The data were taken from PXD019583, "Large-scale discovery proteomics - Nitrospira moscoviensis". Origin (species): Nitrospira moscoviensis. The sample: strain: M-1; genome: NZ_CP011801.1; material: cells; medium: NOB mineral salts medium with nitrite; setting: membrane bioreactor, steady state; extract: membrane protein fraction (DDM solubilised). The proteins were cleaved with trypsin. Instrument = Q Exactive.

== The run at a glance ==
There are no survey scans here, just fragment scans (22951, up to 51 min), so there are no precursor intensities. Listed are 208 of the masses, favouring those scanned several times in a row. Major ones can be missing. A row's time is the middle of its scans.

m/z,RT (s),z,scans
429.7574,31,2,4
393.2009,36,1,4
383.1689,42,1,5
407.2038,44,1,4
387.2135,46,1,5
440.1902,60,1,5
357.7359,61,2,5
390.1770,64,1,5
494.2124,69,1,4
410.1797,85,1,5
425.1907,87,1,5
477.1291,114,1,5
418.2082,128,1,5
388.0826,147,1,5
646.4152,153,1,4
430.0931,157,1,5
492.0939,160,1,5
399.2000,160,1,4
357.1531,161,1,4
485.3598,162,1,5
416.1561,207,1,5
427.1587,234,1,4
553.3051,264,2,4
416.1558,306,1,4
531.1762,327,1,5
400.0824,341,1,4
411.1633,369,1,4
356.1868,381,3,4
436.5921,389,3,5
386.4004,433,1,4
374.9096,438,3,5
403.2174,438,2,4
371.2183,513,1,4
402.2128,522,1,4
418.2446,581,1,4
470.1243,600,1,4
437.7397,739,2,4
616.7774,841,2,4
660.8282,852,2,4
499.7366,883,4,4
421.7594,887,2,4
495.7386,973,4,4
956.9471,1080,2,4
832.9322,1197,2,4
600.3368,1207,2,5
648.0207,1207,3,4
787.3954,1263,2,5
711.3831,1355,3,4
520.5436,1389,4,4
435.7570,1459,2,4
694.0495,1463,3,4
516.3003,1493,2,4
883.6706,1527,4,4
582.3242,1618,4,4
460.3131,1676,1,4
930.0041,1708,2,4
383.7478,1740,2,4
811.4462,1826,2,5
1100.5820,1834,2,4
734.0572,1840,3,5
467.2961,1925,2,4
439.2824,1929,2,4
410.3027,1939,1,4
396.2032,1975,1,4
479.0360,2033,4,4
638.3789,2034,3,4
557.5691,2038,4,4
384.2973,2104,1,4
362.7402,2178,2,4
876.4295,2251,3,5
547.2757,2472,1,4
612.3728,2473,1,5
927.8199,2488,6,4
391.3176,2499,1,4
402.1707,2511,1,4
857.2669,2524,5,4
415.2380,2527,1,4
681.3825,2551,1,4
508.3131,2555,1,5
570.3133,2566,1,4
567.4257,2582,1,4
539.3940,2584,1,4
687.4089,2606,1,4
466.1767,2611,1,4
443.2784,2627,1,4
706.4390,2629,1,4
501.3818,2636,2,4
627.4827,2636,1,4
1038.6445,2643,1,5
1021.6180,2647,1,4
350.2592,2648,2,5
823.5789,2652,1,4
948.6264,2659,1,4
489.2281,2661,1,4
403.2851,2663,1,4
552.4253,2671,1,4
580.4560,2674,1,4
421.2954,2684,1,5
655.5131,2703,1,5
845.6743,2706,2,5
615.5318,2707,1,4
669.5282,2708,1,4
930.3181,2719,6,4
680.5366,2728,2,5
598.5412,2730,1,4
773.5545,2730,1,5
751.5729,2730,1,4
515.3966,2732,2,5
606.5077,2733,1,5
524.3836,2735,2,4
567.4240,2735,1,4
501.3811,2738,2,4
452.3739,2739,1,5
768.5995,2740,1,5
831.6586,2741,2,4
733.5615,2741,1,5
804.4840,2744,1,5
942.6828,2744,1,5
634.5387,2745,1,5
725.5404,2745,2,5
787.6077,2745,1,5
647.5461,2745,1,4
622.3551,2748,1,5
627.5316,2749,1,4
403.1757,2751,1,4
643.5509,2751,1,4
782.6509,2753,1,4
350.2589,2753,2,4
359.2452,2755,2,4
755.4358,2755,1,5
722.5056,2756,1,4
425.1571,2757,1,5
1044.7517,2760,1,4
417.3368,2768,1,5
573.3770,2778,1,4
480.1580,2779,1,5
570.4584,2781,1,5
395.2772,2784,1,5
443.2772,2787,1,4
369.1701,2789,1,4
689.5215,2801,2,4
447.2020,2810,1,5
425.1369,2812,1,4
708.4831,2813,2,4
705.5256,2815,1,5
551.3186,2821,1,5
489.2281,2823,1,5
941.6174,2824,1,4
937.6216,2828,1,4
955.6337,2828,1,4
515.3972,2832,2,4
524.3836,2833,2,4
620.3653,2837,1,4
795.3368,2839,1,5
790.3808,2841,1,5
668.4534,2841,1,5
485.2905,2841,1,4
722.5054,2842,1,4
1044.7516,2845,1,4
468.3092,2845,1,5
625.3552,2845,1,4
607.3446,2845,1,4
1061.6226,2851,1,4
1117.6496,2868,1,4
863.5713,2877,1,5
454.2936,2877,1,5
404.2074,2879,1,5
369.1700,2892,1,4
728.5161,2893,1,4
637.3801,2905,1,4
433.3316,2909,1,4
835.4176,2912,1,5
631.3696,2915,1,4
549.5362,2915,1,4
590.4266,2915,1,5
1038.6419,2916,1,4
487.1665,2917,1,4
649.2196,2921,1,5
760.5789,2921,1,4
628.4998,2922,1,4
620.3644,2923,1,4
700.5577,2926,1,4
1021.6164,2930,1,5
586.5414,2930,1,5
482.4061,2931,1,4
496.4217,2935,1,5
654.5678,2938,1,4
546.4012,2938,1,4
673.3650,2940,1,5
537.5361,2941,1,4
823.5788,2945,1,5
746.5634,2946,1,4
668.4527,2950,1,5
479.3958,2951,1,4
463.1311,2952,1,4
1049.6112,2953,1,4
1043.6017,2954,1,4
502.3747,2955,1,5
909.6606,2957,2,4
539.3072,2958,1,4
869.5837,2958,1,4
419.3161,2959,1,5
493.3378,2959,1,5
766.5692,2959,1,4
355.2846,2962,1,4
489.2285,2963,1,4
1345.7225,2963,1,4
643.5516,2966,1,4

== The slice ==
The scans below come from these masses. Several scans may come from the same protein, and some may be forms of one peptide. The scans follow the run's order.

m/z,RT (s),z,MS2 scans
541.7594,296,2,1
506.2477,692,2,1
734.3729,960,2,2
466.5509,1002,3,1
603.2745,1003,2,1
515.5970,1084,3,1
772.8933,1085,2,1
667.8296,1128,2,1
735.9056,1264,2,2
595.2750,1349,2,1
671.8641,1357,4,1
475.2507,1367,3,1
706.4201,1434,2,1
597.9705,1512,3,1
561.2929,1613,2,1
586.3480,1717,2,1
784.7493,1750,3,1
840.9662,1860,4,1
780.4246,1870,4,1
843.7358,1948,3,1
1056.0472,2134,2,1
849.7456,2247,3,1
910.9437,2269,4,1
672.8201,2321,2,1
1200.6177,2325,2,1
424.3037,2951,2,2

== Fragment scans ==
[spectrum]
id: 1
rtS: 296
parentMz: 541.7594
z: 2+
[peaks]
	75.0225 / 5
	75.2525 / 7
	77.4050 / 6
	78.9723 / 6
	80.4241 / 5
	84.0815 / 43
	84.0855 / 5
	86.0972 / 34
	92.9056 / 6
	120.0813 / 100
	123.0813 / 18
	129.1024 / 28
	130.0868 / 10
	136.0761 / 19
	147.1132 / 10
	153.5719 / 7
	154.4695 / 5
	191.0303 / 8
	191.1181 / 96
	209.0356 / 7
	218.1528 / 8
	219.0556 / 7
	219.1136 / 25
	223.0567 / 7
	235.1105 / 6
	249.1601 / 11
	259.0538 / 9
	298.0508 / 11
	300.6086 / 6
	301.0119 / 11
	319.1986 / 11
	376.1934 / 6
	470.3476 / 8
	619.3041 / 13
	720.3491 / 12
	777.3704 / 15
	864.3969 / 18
Assignment: AFSGGSEQTAK [99%]
Source protein: Uncharacterized protein (NITMOv2_0186, A0A0K2G6M7)
Fragment annotation: {"147.1132": "y1 +K", "218.1528": "y2 +A", "319.1986": "y3 +T", "720.3491": "y7", "777.3704": "y8 +G", "864.3969": "y9 +S", "219.1136": "b2 +AF", "129.1024": "y1-H2O", "130.0868": "y1-NH3", "191.1181": "a2", "235.1105": "FS internal", "84.0815": "imm. K-NH3", "120.0813": "imm. F"}

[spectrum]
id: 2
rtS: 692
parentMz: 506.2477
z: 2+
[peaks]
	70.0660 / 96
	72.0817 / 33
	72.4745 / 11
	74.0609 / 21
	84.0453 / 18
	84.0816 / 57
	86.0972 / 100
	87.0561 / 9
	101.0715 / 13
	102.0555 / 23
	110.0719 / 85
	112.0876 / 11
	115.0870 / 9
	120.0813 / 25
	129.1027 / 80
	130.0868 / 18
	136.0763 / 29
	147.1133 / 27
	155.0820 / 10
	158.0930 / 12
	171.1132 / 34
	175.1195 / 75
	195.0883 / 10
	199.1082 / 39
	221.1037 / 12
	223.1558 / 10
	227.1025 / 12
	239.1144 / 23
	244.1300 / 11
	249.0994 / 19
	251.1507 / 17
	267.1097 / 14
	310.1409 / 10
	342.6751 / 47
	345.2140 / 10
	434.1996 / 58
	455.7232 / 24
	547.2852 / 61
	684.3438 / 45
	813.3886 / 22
Assignment: TPEHLSGDR [99%]
Source protein: Uncharacterized protein (NITMOv2_0186, A0A0K2G6M7)
Fragment annotation: {"175.1195": "y1 +R", "434.1996": "y4 +SGD", "547.2852": "y5 +L", "684.3438": "y6 +H", "342.6751": "y6 2+", "813.3886": "y7 +E", "455.7232": "y8 2+ +P", "199.1082": "b2 +TP", "158.0930": "y1-NH3", "310.1409": "b3-H2O", "74.0609": "a1", "171.1132": "a2", "223.1558": "HL-CO internal", "227.1025": "PE internal", "239.1144": "EH-CO internal", "249.0994": "EH-H2O internal", "251.1507": "HL internal", "267.1097": "EH internal", "70.0660": "imm. P", "84.0453": "imm. E-H2O", "86.0972": "imm. L/I", "102.0555": "imm. E", "110.0719": "imm. H", "112.0876": "imm. R-NH3"}

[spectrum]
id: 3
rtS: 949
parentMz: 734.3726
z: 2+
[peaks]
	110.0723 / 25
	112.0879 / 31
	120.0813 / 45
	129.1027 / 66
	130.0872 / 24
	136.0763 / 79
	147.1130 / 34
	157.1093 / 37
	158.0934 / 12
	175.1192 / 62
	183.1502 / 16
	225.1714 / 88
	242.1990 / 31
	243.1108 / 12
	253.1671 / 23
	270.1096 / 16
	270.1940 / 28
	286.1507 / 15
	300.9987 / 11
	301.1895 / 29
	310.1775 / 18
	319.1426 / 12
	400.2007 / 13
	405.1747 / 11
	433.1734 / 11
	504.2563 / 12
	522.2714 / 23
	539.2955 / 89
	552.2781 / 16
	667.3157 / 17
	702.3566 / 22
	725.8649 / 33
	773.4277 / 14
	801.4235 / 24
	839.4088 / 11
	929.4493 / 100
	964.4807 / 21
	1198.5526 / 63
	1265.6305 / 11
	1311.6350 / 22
Assignment: RLPGDYVYSNQR [99%]
Source protein: Plastocyanin-like domain-containing protein (NITMOv2_3660, A0A0K2GHG0)
Fragment annotation: {"175.1192": "y1 +R", "504.2563": "y4 +SNQ", "667.3157": "y5 +Y", "929.4493": "y7 +YV", "1198.5526": "y10 +PGD", "1311.6350": "y11 +L", "270.1940": "b2 +RL", "539.2955": "b5 +PGD", "702.3566": "b6 +Y", "801.4235": "b7 +V", "964.4807": "b8 +Y", "157.1093": "y1-H2O", "158.0934": "y1-NH3", "286.1507": "y2-NH3", "253.1671": "b2-NH3", "522.2714": "b5-NH3", "242.1990": "a2", "773.4277": "a7", "725.8649": "precursor-NH3 2+", "243.1108": "NQ internal", "270.1096": "PGD internal", "433.1734": "PGDY internal", "112.0879": "imm. R-NH3", "136.0763": "imm. Y"}

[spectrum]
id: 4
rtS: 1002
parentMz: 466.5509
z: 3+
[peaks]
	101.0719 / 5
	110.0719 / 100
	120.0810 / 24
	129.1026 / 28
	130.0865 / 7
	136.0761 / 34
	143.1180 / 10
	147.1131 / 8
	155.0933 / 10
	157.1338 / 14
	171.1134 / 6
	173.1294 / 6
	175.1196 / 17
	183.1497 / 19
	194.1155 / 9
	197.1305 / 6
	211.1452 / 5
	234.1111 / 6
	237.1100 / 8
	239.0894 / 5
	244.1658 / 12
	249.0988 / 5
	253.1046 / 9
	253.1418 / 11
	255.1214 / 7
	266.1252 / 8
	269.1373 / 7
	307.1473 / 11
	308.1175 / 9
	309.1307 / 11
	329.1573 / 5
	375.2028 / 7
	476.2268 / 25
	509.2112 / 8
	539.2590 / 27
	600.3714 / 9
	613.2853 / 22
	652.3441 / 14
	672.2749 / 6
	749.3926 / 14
Assignment: HQAGDYIHFN(-nh3)GR [75%]
Source protein: Plastocyanin-like domain-containing protein (NITMOv2_3660, A0A0K2GHG0), if the peptide is right
Fragment annotation: {"175.1196": "y1 +R", "329.1573": "y3 +N(-nh3)G", "476.2268": "y4 +F", "613.2853": "y5 +H", "307.1473": "y5 2+", "266.1252": "b2 +HQ", "509.2112": "b5 +AGD", "672.2749": "b6 +Y", "249.0988": "b2-NH3", "101.0719": "imm. Q", "110.0719": "imm. H", "120.0810": "imm. F", "136.0761": "imm. Y"}

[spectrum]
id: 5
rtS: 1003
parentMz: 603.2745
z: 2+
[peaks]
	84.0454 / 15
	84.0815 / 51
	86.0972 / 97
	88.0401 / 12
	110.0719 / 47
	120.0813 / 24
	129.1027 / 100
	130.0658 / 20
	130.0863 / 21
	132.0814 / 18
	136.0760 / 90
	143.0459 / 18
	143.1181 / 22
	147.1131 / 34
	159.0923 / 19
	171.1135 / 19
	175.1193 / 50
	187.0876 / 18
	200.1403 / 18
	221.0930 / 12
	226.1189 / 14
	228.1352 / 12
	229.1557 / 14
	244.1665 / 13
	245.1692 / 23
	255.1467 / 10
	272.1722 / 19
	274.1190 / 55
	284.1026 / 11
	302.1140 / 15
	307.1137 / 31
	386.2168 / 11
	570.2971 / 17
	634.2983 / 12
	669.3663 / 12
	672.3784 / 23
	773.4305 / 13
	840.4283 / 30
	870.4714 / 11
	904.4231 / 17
Assignment: DWGNVM(ox)TNPR [90%]
Source protein: Plastocyanin-like domain-containing protein (NITMOv2_3660, A0A0K2GHG0)
Fragment annotation: {"175.1193": "y1 +R", "272.1722": "y2 +P", "386.2168": "y3 +N", "634.2983": "y5 +M(ox)T", "302.1140": "b2 +DW", "255.1467": "y2-NH3", "570.2971": "y5-CH4SO", "669.3663": "y6-CH4SO", "840.4283": "y8-CH4SO", "284.1026": "b2-H2O", "88.0401": "a1", "274.1190": "a2", "159.0923": "imm. W"}

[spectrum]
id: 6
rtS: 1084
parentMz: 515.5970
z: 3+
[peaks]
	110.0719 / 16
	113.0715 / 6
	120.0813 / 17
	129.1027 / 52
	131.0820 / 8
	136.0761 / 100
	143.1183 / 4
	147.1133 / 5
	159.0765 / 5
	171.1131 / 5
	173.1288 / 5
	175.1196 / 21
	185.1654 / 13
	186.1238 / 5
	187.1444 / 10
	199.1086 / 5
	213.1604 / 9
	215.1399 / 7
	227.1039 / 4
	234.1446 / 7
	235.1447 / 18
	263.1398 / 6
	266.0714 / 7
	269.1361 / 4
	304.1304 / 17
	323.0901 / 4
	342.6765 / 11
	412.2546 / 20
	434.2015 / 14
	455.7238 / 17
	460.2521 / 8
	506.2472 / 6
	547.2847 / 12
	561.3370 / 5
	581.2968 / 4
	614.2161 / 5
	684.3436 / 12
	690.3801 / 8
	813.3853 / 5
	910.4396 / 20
Compared with scan 2, the neutral mass is about 533.29 Da heavier. Recurring here: scan 2's y1, y4, y5, y6, y6 2+, y7 and y8 2+.
Assignment: GTYVITPEHLSGDR [99%]
Source protein: Uncharacterized protein (NITMOv2_0186, A0A0K2G6M7)
Fragment annotation: {"175.1196": "y1 +R", "434.2015": "y4 +SGD", "547.2847": "y5 +L", "684.3436": "y6 +H", "342.6765": "y6 2+", "813.3853": "y7 +E", "910.4396": "y8 +P", "455.7238": "y8 2+", "506.2472": "y9 2+ +T", "159.0765": "b2 +GT", "304.1304": "b3-H2O", "131.0820": "a2", "171.1131": "TP-CO internal", "185.1654": "VI-CO internal", "187.1444": "IT-CO internal", "199.1086": "TP internal", "213.1604": "VI internal", "215.1399": "IT internal", "227.1039": "PE internal", "235.1447": "YV-CO internal", "263.1398": "YV internal", "110.0719": "imm. H", "136.0761": "imm. Y"}

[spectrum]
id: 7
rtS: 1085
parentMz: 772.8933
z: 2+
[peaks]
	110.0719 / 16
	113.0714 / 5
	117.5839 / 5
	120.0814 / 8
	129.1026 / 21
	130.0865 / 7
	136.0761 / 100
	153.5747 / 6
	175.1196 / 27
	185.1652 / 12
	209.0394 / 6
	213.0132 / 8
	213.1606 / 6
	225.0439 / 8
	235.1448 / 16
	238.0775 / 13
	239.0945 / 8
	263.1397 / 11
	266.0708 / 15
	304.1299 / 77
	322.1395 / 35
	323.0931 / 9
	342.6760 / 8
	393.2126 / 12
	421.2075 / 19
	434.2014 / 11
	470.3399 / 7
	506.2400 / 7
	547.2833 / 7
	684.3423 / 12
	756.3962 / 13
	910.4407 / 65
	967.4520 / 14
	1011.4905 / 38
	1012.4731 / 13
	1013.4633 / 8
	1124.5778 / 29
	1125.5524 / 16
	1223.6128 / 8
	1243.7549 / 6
The same neutral mass as scan 6, in a different charge state and at about the same time. Recurring here: that scan's y1, y4, y5, y6, y8 and y9 2+.
Assignment: GTYVITPEHLSGDR [99%]
Source protein: Uncharacterized protein (NITMOv2_0186, A0A0K2G6M7)
Fragment annotation: {"175.1196": "y1 +R", "434.2014": "y4 +SGD", "547.2833": "y5 +L", "684.3423": "y6 +H", "910.4407": "y8 +PE", "1011.4905": "y9 +T", "506.2400": "y9 2+", "1124.5778": "y10 +I", "322.1395": "b3 +GTY", "421.2075": "b4 +V", "304.1299": "b3-H2O", "393.2126": "a4", "185.1652": "VI-CO internal", "213.1606": "VI internal", "235.1448": "YV-CO internal", "263.1397": "YV internal", "110.0719": "imm. H", "136.0761": "imm. Y"}

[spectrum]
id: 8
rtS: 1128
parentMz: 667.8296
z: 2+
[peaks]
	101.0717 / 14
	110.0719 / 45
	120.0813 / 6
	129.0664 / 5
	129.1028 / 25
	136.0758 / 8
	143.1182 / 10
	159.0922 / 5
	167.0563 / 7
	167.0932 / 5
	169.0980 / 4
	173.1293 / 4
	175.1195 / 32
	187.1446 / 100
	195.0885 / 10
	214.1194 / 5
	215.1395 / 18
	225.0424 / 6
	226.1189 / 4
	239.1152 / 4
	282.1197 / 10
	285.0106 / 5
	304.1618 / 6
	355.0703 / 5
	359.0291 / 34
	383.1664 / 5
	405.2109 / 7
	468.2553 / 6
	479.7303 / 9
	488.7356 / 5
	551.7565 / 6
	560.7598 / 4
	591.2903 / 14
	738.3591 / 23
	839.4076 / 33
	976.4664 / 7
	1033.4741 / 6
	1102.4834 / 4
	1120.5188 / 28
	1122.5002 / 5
Assignment: TLSGHTFWTER [99%]
Source protein: Plastocyanin-like domain-containing protein (NITMOv2_3660, A0A0K2GHG0)
Fragment annotation: {"175.1195": "y1 +R", "304.1618": "y2 +E", "405.2109": "y3 +T", "591.2903": "y4 +W", "738.3591": "y5 +F", "839.4076": "y6 +T", "976.4664": "y7 +H", "488.7356": "y7 2+", "1120.5188": "y9 +SG", "560.7598": "y9 2+", "215.1395": "b2 +TL", "479.7303": "y7-H2O 2+", "551.7565": "y9-H2O 2+", "187.1446": "a2", "167.0932": "GH-CO internal", "195.0885": "GH internal", "239.1152": "HT internal", "282.1197": "SGH internal", "383.1664": "SGHT internal", "110.0719": "imm. H", "120.0813": "imm. F", "159.0922": "imm. W"}

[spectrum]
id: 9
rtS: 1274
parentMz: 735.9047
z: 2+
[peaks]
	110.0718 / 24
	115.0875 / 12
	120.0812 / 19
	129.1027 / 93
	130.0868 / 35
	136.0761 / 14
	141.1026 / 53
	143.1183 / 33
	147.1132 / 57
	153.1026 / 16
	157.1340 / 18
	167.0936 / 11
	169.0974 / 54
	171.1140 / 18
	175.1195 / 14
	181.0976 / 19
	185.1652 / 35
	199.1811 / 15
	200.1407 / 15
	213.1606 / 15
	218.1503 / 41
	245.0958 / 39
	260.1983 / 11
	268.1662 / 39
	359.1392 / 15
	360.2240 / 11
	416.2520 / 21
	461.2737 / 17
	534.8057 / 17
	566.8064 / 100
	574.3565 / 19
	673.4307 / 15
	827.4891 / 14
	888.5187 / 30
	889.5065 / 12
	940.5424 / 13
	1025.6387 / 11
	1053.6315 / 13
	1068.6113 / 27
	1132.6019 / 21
Assignment: GLPAPM(ox)NTVLTAAAK [99%]
Source protein: Plastocyanin-like domain-containing protein (NITMOv2_3660, A0A0K2GHG0)
Fragment annotation: {"147.1132": "y1 +K", "218.1503": "y2 +A", "360.2240": "y4 +AA", "461.2737": "y5 +T", "574.3565": "y6 +L", "673.4307": "y7 +V", "888.5187": "y9 +NT", "1132.6019": "y11 +PM(ox)", "566.8064": "y11 2+", "171.1140": "b2 +GL", "268.1662": "b3 +P", "129.1027": "y1-H2O", "130.0868": "y1-NH3", "200.1407": "y2-H2O", "1068.6113": "y11-CH4SO", "534.8057": "y11-CH4SO 2+", "153.1026": "b2-H2O", "143.1183": "a2", "141.1026": "PA-CO internal", "169.0974": "PA internal", "185.1652": "VL-CO internal", "213.1606": "VL internal", "245.0958": "PM(ox) internal", "359.1392": "PM(ox)N internal"}

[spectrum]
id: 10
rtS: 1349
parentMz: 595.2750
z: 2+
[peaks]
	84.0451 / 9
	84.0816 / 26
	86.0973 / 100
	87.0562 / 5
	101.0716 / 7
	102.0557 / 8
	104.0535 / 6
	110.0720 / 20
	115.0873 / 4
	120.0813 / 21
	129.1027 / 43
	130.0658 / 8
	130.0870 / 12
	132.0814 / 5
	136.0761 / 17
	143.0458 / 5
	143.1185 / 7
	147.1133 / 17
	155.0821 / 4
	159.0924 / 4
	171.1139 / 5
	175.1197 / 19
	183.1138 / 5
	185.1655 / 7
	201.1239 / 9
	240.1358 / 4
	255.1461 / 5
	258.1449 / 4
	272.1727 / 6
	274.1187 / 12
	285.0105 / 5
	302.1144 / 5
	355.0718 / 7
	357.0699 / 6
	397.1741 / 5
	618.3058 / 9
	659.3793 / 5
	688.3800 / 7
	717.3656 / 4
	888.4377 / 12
Relative to scan 5, the neutral mass is about 16.00 Da lighter. Shared peaks include scan 5's b2, y1 and y2. Shifted by that mass: scan 5's y5 to 618.3058.
Assignment: DWGNVMTNPR [99%]
Source protein: Plastocyanin-like domain-containing protein (NITMOv2_3660, A0A0K2GHG0)
Fragment annotation: {"175.1197": "y1 +R", "272.1727": "y2 +P", "618.3058": "y5 +MTN", "888.4377": "y8 +GNV", "302.1144": "b2 +DW", "255.1461": "y2-NH3", "274.1187": "a2", "87.0562": "imm. N", "104.0535": "imm. M", "159.0924": "imm. W"}

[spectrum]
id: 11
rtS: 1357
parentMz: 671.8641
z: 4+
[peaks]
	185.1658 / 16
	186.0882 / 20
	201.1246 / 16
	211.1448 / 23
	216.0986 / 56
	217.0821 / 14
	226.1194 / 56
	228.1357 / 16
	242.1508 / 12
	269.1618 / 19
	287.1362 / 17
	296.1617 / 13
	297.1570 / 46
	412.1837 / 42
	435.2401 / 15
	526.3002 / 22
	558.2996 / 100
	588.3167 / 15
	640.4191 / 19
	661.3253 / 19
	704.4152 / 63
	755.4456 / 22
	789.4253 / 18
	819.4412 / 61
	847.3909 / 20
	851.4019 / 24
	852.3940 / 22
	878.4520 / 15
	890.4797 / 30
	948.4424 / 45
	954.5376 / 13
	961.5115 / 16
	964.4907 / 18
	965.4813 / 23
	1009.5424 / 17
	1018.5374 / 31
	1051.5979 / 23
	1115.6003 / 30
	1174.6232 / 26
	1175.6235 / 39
Assignment: N(deam)AKQYHVGTLILVGADNVKGNEVSR at M+1 [25%]; alternatively NAKQYHVGTLILVGADN(deam)VKGNEVSR at M+1 [15%]; alternatively NAKQYHVGTLILVGADNVKGNEVSR at M+2 [10%]
The 1 Da shift has two readings: isotope or deamidation.
Source protein: Plastocyanin-like domain-containing protein (NITMOv2_3660, A0A0K2GHG0), if the peptide is right
Fragment annotation (first sequence): {"661.3253": "y6", "789.4253": "y7 +K", "297.1570": "b3-H2O"}

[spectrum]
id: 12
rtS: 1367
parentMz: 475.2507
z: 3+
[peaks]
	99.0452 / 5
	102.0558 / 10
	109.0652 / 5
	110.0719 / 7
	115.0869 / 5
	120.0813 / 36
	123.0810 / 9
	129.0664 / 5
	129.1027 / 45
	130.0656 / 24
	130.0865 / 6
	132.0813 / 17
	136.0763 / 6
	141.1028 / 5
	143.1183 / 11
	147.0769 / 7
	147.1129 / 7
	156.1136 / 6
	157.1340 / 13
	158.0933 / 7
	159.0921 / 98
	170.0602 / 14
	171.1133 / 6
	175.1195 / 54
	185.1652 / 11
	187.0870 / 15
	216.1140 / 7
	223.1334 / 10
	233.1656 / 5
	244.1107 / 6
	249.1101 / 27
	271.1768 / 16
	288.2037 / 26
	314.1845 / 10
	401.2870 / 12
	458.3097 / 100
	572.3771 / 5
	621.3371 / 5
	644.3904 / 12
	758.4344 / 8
Assignment: SSKFSEGGWGIIR [99%]
Source protein: Plastocyanin-like domain-containing protein (NITMOv2_3660, A0A0K2GHG0)
Fragment annotation: {"175.1195": "y1 +R", "288.2037": "y2 +I", "401.2870": "y3 +I", "458.3097": "y4 +G", "644.3904": "y5 +W", "758.4344": "y7 +GG", "158.0933": "y1-NH3", "271.1768": "y2-NH3", "314.1845": "y5-NH3 2+", "147.0769": "a2", "143.1183": "GI-CO internal", "171.1133": "GI internal", "216.1140": "GW-CO internal", "244.1107": "GW internal", "102.0558": "imm. E", "120.0813": "imm. F", "159.0921": "imm. W"}

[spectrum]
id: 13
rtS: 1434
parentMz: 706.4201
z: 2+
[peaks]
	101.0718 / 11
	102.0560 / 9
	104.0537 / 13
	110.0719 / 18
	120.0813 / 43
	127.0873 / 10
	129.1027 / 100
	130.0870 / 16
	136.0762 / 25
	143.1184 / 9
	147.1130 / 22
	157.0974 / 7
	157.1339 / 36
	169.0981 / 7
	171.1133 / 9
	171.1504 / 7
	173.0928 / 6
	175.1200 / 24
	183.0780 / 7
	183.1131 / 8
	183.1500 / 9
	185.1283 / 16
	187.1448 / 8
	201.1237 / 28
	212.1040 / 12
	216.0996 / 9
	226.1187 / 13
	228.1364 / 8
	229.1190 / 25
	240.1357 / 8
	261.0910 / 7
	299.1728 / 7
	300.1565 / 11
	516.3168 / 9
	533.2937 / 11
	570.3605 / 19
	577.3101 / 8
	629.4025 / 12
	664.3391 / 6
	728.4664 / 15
Assignment: AINGNTIVLAQGLK [90%]
Source protein: Plastocyanin-like domain-containing protein (NITMOv2_3660, A0A0K2GHG0)
Fragment annotation: {"147.1130": "y1 +K", "516.3168": "y5", "629.4025": "y6 +L", "728.4664": "y7 +V", "185.1283": "b2 +AI", "299.1728": "b3 +N", "129.1027": "y1-H2O", "130.0870": "y1-NH3", "157.1339": "a2", "101.0718": "imm. Q"}

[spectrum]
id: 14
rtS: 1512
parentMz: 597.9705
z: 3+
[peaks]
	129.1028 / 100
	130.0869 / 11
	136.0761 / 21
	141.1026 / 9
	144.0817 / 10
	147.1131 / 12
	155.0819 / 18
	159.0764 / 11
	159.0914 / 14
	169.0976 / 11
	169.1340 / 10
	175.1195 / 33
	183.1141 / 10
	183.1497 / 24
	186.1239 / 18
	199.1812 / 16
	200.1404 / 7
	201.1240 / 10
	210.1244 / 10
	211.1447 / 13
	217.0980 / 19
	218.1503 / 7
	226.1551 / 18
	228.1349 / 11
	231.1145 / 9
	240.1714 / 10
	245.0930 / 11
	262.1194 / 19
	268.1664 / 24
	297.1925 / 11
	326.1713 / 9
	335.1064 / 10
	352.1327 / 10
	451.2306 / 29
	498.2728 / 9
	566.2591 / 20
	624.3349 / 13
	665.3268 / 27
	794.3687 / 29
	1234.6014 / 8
Assignment: FNPKAPETIEVDFER [99%]
Source protein: Plastocyanin-like domain-containing protein (NITMOv2_3660, A0A0K2GHG0)
Fragment annotation: {"175.1195": "y1 +R", "451.2306": "y3 +FE", "566.2591": "y4 +D", "665.3268": "y5 +V", "794.3687": "y6 +E", "1234.6014": "y10", "262.1194": "b2 +FN", "245.0930": "b2-NH3", "297.1925": "PKA internal", "624.3349": "PKAPET internal"}

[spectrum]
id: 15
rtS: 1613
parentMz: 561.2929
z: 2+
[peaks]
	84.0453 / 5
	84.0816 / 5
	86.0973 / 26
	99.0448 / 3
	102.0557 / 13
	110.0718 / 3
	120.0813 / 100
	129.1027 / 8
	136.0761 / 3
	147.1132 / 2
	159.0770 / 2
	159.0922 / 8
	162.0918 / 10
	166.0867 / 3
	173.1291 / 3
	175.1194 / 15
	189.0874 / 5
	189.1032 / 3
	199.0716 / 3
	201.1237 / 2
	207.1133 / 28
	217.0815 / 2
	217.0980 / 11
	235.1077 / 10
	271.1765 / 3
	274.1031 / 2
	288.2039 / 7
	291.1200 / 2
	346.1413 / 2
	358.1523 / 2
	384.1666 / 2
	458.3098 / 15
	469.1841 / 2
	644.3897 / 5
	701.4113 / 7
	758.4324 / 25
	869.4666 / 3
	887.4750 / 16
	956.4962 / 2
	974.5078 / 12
Relative to scan 12, the neutral mass is about 302.16 Da lighter. Recurring here: that scan's y1, y2, y4, y5 and y7.
Assignment: FSEGGWGIIR [99%]
Source protein: Plastocyanin-like domain-containing protein (NITMOv2_3660, A0A0K2GHG0)
Fragment annotation: {"175.1194": "y1 +R", "288.2039": "y2 +I", "458.3098": "y4 +GI", "644.3897": "y5 +W", "701.4113": "y6 +G", "758.4324": "y7 +G", "887.4750": "y8 +E", "974.5078": "y9 +S", "235.1077": "b2 +FS", "271.1765": "y2-NH3", "869.4666": "y8-H2O", "956.4962": "y9-H2O", "217.0980": "b2-H2O", "346.1413": "b3-H2O", "207.1133": "a2", "189.0874": "SE-CO internal", "199.0716": "SE-H2O internal", "217.0815": "SE internal", "274.1031": "SEG internal", "358.1523": "GGWG internal", "84.0453": "imm. E-H2O", "86.0973": "imm. L/I", "102.0557": "imm. E", "120.0813": "imm. F", "159.0922": "imm. W"}

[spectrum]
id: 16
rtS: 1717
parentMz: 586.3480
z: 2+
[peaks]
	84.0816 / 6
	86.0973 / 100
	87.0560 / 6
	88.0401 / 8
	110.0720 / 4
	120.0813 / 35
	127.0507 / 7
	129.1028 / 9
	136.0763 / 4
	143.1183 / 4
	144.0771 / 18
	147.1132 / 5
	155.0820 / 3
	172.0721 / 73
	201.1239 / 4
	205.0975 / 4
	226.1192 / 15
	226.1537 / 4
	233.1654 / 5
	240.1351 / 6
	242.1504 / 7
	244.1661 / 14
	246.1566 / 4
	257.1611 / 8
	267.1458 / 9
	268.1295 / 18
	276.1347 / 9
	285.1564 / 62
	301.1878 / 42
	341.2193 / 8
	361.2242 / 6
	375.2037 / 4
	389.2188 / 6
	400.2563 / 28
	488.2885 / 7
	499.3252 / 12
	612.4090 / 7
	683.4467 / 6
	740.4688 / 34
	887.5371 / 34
Assignment: NGLFGAIVVGPK [99%]
Source protein: Plastocyanin-like domain-containing protein (NITMOv2_3660, A0A0K2GHG0)
Fragment annotation: {"147.1132": "y1 +K", "244.1661": "y2 +P", "301.1878": "y3 +G", "400.2563": "y4 +V", "499.3252": "y5 +V", "612.4090": "y6 +I", "683.4467": "y7 +A", "740.4688": "y8 +G", "887.5371": "y9 +F", "172.0721": "b2 +NG", "285.1564": "b3 +L", "129.1028": "y1-H2O", "226.1537": "y2-H2O", "267.1458": "b3-H2O", "268.1295": "b3-NH3", "87.0560": "a1", "144.0771": "a2", "257.1611": "a3", "155.0820": "GP internal", "205.0975": "FG internal", "242.1504": "GAI internal", "276.1347": "FGA internal", "341.2193": "GAIV internal", "375.2037": "GLFG internal", "389.2188": "LFGA internal", "84.0816": "imm. K-NH3", "86.0973": "imm. L/I", "120.0813": "imm. F"}

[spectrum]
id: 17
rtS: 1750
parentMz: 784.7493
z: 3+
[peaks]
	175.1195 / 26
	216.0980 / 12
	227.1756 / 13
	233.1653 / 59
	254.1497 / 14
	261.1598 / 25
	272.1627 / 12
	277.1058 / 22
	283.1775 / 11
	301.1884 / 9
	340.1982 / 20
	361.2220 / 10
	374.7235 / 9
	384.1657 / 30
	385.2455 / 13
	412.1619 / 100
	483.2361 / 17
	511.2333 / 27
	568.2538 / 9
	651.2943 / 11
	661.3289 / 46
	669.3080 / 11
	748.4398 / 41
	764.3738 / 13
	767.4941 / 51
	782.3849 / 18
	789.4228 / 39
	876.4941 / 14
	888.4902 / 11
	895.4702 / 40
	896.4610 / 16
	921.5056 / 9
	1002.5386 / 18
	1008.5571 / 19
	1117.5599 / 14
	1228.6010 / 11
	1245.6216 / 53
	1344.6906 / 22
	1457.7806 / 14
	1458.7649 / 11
Assignment: (pyro)-QYHVGTLILVGADNVKGNEVSR [99%]
Source protein: Plastocyanin-like domain-containing protein (NITMOv2_3660, A0A0K2GHG0)
Fragment annotation: {"175.1195": "y1 +R", "361.2220": "y3 +VS", "661.3289": "y6 +GNE", "789.4228": "y7 +K", "888.4902": "y8 +V", "1002.5386": "y9 +N", "1117.5599": "y10 +D", "1245.6216": "y12 +GA", "1344.6906": "y13 +V", "1457.7806": "y14 +L", "921.5056": "y18 2+", "412.1619": "b3 +(pyro)-QYH", "511.2333": "b4 +V", "568.2538": "b5 +G", "669.3080": "b6 +T", "782.3849": "b7 +L", "895.4702": "b8 +I", "1008.5571": "b9 +L", "1228.6010": "y12-NH3", "651.2943": "b6-H2O", "764.3738": "b7-H2O", "384.1657": "a3", "483.2361": "a4", "227.1756": "LI internal", "254.1497": "GTL-H2O internal", "272.1627": "GTL internal", "385.2455": "GTLI internal"}

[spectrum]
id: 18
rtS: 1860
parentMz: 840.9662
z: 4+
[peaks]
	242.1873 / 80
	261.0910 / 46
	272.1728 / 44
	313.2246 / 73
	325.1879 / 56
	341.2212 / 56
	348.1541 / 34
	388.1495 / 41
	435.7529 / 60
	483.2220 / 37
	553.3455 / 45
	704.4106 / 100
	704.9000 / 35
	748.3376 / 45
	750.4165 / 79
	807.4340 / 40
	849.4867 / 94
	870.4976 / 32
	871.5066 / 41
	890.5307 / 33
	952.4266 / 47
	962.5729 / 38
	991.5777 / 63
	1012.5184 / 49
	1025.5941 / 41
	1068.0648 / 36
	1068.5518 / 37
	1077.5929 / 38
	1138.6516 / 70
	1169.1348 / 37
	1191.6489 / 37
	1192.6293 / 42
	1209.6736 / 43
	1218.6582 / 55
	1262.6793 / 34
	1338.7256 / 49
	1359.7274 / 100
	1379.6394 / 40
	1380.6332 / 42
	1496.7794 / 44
Assignment: IKAIN(deam)GNTIVLAQGLKNDHPANDIVTVEFVR [75%]; alternatively IKAINGN(deam)TIVLAQGLKNDHPANDIVTVEFVR [15%]
These differ only in where the modification sits.
Source protein: Plastocyanin-like domain-containing protein (NITMOv2_3660, A0A0K2GHG0)
Fragment annotation (first sequence): {"325.1879": "y5 2+", "750.4165": "y6 +T", "849.4867": "y7 +V", "962.5729": "y8 +I", "1077.5929": "y9 +D", "1191.6489": "y10 +N", "1262.6793": "y11 +A", "1359.7274": "y12 +P", "1496.7794": "y13 +H", "242.1873": "b2 +IK", "313.2246": "b3 +A", "1025.5941": "b10", "1068.0648": "y19-NH3 2+", "388.1495": "N(deam)GNT internal"}

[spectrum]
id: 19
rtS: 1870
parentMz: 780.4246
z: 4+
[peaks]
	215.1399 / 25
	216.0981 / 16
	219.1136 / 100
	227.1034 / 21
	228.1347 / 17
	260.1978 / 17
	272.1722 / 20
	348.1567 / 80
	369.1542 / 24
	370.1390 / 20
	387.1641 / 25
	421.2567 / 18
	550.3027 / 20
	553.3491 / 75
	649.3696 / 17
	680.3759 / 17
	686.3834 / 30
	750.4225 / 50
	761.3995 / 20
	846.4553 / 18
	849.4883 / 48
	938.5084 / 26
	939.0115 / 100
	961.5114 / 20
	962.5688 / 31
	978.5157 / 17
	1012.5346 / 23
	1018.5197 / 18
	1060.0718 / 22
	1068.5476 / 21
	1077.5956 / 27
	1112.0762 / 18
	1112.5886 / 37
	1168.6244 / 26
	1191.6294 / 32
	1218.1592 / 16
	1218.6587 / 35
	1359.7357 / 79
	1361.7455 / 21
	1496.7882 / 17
Assignment: AINGNTIVLAQGLKNDHPANDIVTVEFVR [99%]
Source protein: Plastocyanin-like domain-containing protein (NITMOv2_3660, A0A0K2GHG0)
Fragment annotation: {"421.2567": "y3 +FVR", "550.3027": "y4 +E", "649.3696": "y5 +V", "750.4225": "y6 +T", "849.4883": "y7 +V", "962.5688": "y8 +I", "1077.5956": "y9 +D", "1191.6294": "y10 +N", "1359.7357": "y12 +PA", "680.3759": "y12 2+", "1496.7882": "y13 +H", "1012.5346": "y18 2+", "1112.0762": "y20 2+ +AQ", "1168.6244": "y21 2+ +L", "1218.1592": "y22 2+ +V", "387.1641": "NGNT internal", "1218.6587": "y22 2+ iso1"}

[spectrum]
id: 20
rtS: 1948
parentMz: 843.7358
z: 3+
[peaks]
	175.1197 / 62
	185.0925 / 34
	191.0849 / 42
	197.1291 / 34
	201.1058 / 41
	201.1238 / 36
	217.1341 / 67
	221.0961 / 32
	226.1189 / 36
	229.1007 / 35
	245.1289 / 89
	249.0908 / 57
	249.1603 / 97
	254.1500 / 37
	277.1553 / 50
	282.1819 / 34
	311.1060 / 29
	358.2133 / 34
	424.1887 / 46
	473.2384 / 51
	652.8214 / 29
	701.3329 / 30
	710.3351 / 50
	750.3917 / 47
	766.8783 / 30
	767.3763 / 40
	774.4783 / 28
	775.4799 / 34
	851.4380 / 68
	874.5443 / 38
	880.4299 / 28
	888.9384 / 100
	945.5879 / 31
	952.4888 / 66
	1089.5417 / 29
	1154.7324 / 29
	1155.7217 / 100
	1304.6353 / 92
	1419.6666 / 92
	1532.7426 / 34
Assignment: LYM(ox)TPMPFLN(deam)GGTHTTGSGLNFR [80%]; alternatively LYMTPM(ox)PFLN(deam)GGTHTTGSGLNFR [20%]
These differ only in where the modification sits.
Source protein: Plastocyanin-like domain-containing protein (NITMOv2_3660, A0A0K2GHG0)
Fragment annotation (first sequence): {"175.1197": "y1 +R", "750.3917": "y7", "851.4380": "y8 +T", "952.4888": "y9 +T", "1089.5417": "y10 +H", "1304.6353": "y13 +GGT", "652.8214": "y13 2+", "1419.6666": "y14 +N(deam)", "710.3351": "y14 2+", "1532.7426": "y15 +L", "766.8783": "y15 2+", "888.9384": "y17 2+ +PF", "277.1553": "b2 +LY", "424.1887": "b3 +M(ox)", "701.3329": "y14-H2O 2+", "880.4299": "y17-NH3 2+", "249.1603": "a2", "201.1058": "PM-CO internal", "217.1341": "PF-CO internal", "221.0961": "M(ox)T-CO internal", "229.1007": "PM internal", "245.1289": "PF internal", "249.0908": "M(ox)T internal", "311.1060": "YM(ox) internal", "358.2133": "PFL internal", "473.2384": "PFLN(deam) internal", "767.3763": "y15 2+ iso1"}

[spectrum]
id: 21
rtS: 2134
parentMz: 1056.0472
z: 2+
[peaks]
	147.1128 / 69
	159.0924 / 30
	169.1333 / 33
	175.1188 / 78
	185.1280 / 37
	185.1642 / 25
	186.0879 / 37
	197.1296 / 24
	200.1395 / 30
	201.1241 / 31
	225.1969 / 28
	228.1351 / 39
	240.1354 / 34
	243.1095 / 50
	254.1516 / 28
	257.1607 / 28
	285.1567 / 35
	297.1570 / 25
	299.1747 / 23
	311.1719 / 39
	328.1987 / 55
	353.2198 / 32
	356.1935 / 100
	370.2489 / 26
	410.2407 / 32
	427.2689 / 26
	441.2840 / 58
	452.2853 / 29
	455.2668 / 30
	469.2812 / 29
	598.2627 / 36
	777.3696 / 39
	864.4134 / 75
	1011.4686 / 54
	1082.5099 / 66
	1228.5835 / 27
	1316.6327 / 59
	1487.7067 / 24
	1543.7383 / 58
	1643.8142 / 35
Compared with scan 1, the neutral mass is about 1028.58 Da heavier. Shared peaks include that scan's y1, y8 and y9.
Assignment: AIGGGIVGGLAYAFSGGSEQTAK [99%]
Source protein: Uncharacterized protein (NITMOv2_0186, A0A0K2G6M7)
Fragment annotation: {"147.1128": "y1 +K", "777.3696": "y8", "864.4134": "y9 +S", "1011.4686": "y10 +F", "1082.5099": "y11 +A", "1316.6327": "y13 +AY", "1543.7383": "y16 +GGL", "185.1280": "b2 +AI", "299.1747": "b4 +GG", "356.1935": "b5 +G", "469.2812": "b6 +I", "200.1395": "y2-H2O", "201.1241": "y2-NH3", "328.1987": "a5", "441.2840": "a6", "228.1351": "IGG internal", "285.1567": "IGGG internal"}

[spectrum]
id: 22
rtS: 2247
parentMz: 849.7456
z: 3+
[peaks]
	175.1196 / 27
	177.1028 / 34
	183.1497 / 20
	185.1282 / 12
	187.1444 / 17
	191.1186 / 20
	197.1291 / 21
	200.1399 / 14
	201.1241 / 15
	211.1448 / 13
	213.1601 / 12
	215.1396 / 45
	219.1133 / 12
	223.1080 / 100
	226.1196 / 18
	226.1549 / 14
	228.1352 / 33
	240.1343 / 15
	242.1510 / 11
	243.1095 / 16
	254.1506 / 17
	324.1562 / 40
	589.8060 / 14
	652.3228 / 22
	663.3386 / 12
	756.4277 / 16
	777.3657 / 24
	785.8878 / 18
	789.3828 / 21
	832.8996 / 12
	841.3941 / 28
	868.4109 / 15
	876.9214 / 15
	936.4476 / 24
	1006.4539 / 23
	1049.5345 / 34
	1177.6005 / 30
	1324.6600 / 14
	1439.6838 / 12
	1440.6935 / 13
Assignment: INTHWHFLQFDNQASDGVITGF [99%]
Source protein: Plastocyanin-like domain-containing protein (NITMOv2_3660, A0A0K2GHG0)
Fragment annotation: {"223.1080": "y2 +GF", "324.1562": "y3 +T", "228.1352": "b2 +IN", "652.3228": "b5 +THW", "789.3828": "b6 +H", "936.4476": "b7 +F", "1049.5345": "b8 +L", "1177.6005": "b9 +Q", "1324.6600": "b10 +F", "1439.6838": "b11 +D", "777.3657": "b12 2+ +N", "841.3941": "b13 2+ +Q", "876.9214": "b14 2+ +A", "1006.4539": "b17 2+ +SDG", "868.4109": "b14-NH3 2+", "200.1399": "a2", "187.1444": "IT-CO internal", "197.1291": "IT-H2O internal", "213.1601": "VI internal", "215.1396": "IT internal", "242.1510": "LQ internal", "243.1095": "NQ internal", "1440.6935": "b11 iso1"}

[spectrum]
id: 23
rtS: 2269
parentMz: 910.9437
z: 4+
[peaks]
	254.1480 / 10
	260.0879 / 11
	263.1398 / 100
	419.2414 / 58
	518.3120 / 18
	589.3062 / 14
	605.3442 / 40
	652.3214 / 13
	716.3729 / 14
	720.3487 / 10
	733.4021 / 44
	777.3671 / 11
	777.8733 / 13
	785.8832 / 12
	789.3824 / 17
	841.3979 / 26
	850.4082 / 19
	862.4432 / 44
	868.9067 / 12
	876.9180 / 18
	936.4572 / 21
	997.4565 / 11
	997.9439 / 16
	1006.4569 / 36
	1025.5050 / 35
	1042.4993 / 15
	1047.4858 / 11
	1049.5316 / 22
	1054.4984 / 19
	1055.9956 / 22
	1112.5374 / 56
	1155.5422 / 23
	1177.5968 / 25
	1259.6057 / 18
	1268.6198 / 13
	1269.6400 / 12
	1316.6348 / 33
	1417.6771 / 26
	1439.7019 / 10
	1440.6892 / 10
Against scan 22, this peptide measures about 1093.53 Da heavier. The peaks in common include scan 22's b7, b8, b9, b11, b12 2+, b13 2+, b14 2+ and b17 2+. Shifted by that mass: scan 22's y2 to 1316.6348 (y11 here), y3 to 1417.6771 (y12 here).
Assignment: INTHWHFLQFDNQASDGVITGFSYEQSVRPF [99%]
Source protein: Plastocyanin-like domain-containing protein (NITMOv2_3660, A0A0K2GHG0)
Fragment annotation: {"263.1398": "y2 +PF", "419.2414": "y3 +R", "518.3120": "y4 +V", "605.3442": "y5 +S", "733.4021": "y6 +Q", "862.4432": "y7 +E", "1025.5050": "y8 +Y", "1112.5374": "y9 +S", "1259.6057": "y10 +F", "1316.6348": "y11 +G", "1417.6771": "y12 +T", "652.3214": "b5", "789.3824": "b6 +H", "936.4572": "b7 +F", "1049.5316": "b8 +L", "1177.5968": "b9 +Q", "589.3062": "b9 2+", "1439.7019": "b11 +FD", "720.3487": "b11 2+", "777.3671": "b12 2+ +N", "841.3979": "b13 2+ +Q", "876.9180": "b14 2+ +A", "1006.4569": "b17 2+ +SDG", "1055.9956": "b18 2+ +V", "716.3729": "y6-NH3", "997.4565": "b17-H2O 2+", "997.9439": "b17-NH3 2+", "1047.4858": "b18-NH3 2+", "260.0879": "SDG internal", "777.8733": "b12 2+ iso1"}

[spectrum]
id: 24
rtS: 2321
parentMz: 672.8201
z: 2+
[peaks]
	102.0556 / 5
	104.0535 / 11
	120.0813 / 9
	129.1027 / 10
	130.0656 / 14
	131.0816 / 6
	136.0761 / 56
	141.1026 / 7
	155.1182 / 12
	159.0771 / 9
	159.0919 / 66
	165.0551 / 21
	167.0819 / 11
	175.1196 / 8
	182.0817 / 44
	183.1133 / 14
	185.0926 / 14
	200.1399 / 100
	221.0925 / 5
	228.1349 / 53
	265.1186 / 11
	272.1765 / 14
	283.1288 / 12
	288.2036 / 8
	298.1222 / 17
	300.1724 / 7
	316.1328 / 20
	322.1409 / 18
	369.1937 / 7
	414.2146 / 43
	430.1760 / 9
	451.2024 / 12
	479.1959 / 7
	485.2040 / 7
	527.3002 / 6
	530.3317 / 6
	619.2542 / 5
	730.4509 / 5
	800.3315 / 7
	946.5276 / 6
Assignment: NIWIPSMYGTY [99%]
Source protein: Uncharacterized protein (NITMOv2_0186, A0A0K2G6M7)
Fragment annotation: {"182.0817": "y1 +Y", "283.1288": "y2 +T", "228.1349": "b2 +NI", "414.2146": "b3 +W", "527.3002": "b4 +I", "265.1186": "y2-H2O", "322.1409": "y3-H2O", "485.2040": "y4-H2O", "800.3315": "y7-H2O", "200.1399": "a2", "131.0816": "GT-CO internal", "159.0771": "GT internal", "167.0819": "PS-H2O internal", "185.0926": "PS internal", "221.0925": "YG internal", "272.1765": "IW-CO internal", "298.1222": "PSM-H2O internal", "300.1724": "IW internal", "316.1328": "PSM internal", "479.1959": "PSMY internal", "104.0535": "imm. M", "136.0761": "imm. Y", "159.0919": "imm. W"}

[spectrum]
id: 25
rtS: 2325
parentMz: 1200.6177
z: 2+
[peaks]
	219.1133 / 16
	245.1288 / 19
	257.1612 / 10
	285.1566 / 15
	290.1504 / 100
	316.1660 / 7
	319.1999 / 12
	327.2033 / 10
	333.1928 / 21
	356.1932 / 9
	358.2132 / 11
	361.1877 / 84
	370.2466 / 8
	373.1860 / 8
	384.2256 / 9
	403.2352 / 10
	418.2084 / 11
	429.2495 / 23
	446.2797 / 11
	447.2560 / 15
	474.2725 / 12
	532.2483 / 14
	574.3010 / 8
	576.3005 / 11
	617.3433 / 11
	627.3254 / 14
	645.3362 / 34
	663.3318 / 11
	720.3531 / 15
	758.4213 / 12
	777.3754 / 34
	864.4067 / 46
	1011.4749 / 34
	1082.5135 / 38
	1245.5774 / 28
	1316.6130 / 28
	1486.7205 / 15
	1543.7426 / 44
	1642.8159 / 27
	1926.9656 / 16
Compared with scan 21, this peptide measures about 289.14 Da heavier. Recurring here: that scan's y8, y9, y10, y11, y13 and y16. Moved by the same mass: scan 21's b2 to 474.2725 (b5 here), b5 to 645.3362 (b8 here), b6 to 758.4213 (b9 here).
Assignment: AAFAIGGGIVGGLAYAFSGGSEQTAK [99%]
Source protein: Uncharacterized protein (NITMOv2_0186, A0A0K2G6M7)
Fragment annotation: {"319.1999": "y3 +TAK", "447.2560": "y4 +Q", "576.3005": "y5 +E", "663.3318": "y6 +S", "720.3531": "y7 +G", "777.3754": "y8 +G", "864.4067": "y9 +S", "1011.4749": "y10 +F", "1082.5135": "y11 +A", "1245.5774": "y12 +Y", "1316.6130": "y13 +A", "1486.7205": "y15 +GL", "1543.7426": "y16 +G", "1642.8159": "y17 +V", "1926.9656": "y21", "290.1504": "b3 +AAF", "361.1877": "b4 +A", "474.2725": "b5 +I", "645.3362": "b8 +GGG", "758.4213": "b9 +I", "429.2495": "y4-H2O", "627.3254": "b8-H2O", "333.1928": "a4", "446.2797": "a5", "617.3433": "a8", "219.1133": "AF internal", "285.1566": "IGGG internal", "327.2033": "GGIV internal", "403.2352": "AFAI internal"}

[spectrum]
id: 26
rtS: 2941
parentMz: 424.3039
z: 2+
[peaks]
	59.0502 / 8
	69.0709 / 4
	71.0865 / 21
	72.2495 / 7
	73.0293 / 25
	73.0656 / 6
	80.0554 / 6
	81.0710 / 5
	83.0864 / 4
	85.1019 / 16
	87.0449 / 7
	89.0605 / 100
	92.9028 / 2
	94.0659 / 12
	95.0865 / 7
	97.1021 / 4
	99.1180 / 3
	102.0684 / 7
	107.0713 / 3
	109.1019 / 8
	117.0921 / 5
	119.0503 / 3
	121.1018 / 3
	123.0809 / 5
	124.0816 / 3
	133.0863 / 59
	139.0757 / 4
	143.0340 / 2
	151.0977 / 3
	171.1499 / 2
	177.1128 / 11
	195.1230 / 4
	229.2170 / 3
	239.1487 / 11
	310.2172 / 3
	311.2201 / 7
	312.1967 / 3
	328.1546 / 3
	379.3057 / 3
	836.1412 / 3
Assignment: no reliable match

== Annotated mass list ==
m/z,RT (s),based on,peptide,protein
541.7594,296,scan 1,AFSGGSEQTAK,Uncharacterized protein (A0A0K2G6M7)
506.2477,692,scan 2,TPEHLSGDR,Uncharacterized protein (A0A0K2G6M7)
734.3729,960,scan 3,RLPGDYVYSNQR,Plastocyanin-like domain-containing protein (A0A0K2GHG0)
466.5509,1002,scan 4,HQAGDYIHFN(-nh3)GR (uncertain),"Plastocyanin-like domain-containing protein (A0A0K2GHG0), if the peptide is right"
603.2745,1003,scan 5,DWGNVM(ox)TNPR,Plastocyanin-like domain-containing protein (A0A0K2GHG0)
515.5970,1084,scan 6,GTYVITPEHLSGDR,Uncharacterized protein (A0A0K2G6M7)
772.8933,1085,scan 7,GTYVITPEHLSGDR,Uncharacterized protein (A0A0K2G6M7)
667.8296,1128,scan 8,TLSGHTFWTER,Plastocyanin-like domain-containing protein (A0A0K2GHG0)
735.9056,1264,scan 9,GLPAPM(ox)NTVLTAAAK,Plastocyanin-like domain-containing protein (A0A0K2GHG0)
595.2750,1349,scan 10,DWGNVMTNPR,Plastocyanin-like domain-containing protein (A0A0K2GHG0)
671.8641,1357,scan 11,N(deam)AKQYHVGTLILVGADNVKGNEVSR at M+1 (only a guess),"Plastocyanin-like domain-containing protein (A0A0K2GHG0), if the peptide is right"
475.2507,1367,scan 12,SSKFSEGGWGIIR,Plastocyanin-like domain-containing protein (A0A0K2GHG0)
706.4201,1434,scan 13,AINGNTIVLAQGLK,Plastocyanin-like domain-containing protein (A0A0K2GHG0)
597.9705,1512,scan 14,FNPKAPETIEVDFER,Plastocyanin-like domain-containing protein (A0A0K2GHG0)
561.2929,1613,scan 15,FSEGGWGIIR,Plastocyanin-like domain-containing protein (A0A0K2GHG0)
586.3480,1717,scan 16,NGLFGAIVVGPK,Plastocyanin-like domain-containing protein (A0A0K2GHG0)
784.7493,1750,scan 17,(pyro)-QYHVGTLILVGADNVKGNEVSR,Plastocyanin-like domain-containing protein (A0A0K2GHG0)
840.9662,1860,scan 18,IKAIN(deam)GNTIVLAQGLKNDHPANDIVTVEFVR (site uncertain),Plastocyanin-like domain-containing protein (A0A0K2GHG0)
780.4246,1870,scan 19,AINGNTIVLAQGLKNDHPANDIVTVEFVR,Plastocyanin-like domain-containing protein (A0A0K2GHG0)
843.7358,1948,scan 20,LYM(ox)TPMPFLN(deam)GGTHTTGSGLNFR (site uncertain),Plastocyanin-like domain-containing protein (A0A0K2GHG0)
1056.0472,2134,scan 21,AIGGGIVGGLAYAFSGGSEQTAK,Uncharacterized protein (A0A0K2G6M7)
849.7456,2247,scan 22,INTHWHFLQFDNQASDGVITGF,Plastocyanin-like domain-containing protein (A0A0K2GHG0)
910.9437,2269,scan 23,INTHWHFLQFDNQASDGVITGFSYEQSVRPF,Plastocyanin-like domain-containing protein (A0A0K2GHG0)
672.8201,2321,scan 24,NIWIPSMYGTY,Uncharacterized protein (A0A0K2G6M7)
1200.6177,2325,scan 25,AAFAIGGGIVGGLAYAFSGGSEQTAK,Uncharacterized protein (A0A0K2G6M7)
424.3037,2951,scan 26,no label,-

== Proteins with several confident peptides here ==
- Scans 1, 2, 6, 7, 21, 24 and 25: 6 peptides of Uncharacterized protein (NITMOv2_0186, A0A0K2G6M7). These scans cover residues 64-111 of its 139 residues.
- Scans 3, 5, 8, 9, 10, 12, 13, 14, 15, 16, 17, 18, 19, 20, 22 and 23: 15 peptides of Plastocyanin-like domain-containing protein (NITMOv2_3660, A0A0K2GHG0). These scans cover residues 813-843, 853-867, 880-932, 1050-1072, 1127-1137, 1180-1192, 1242-1256, 1362-1383 and 1554-1565 of its 1614 residues. Scans 4 and 11 may belong here too.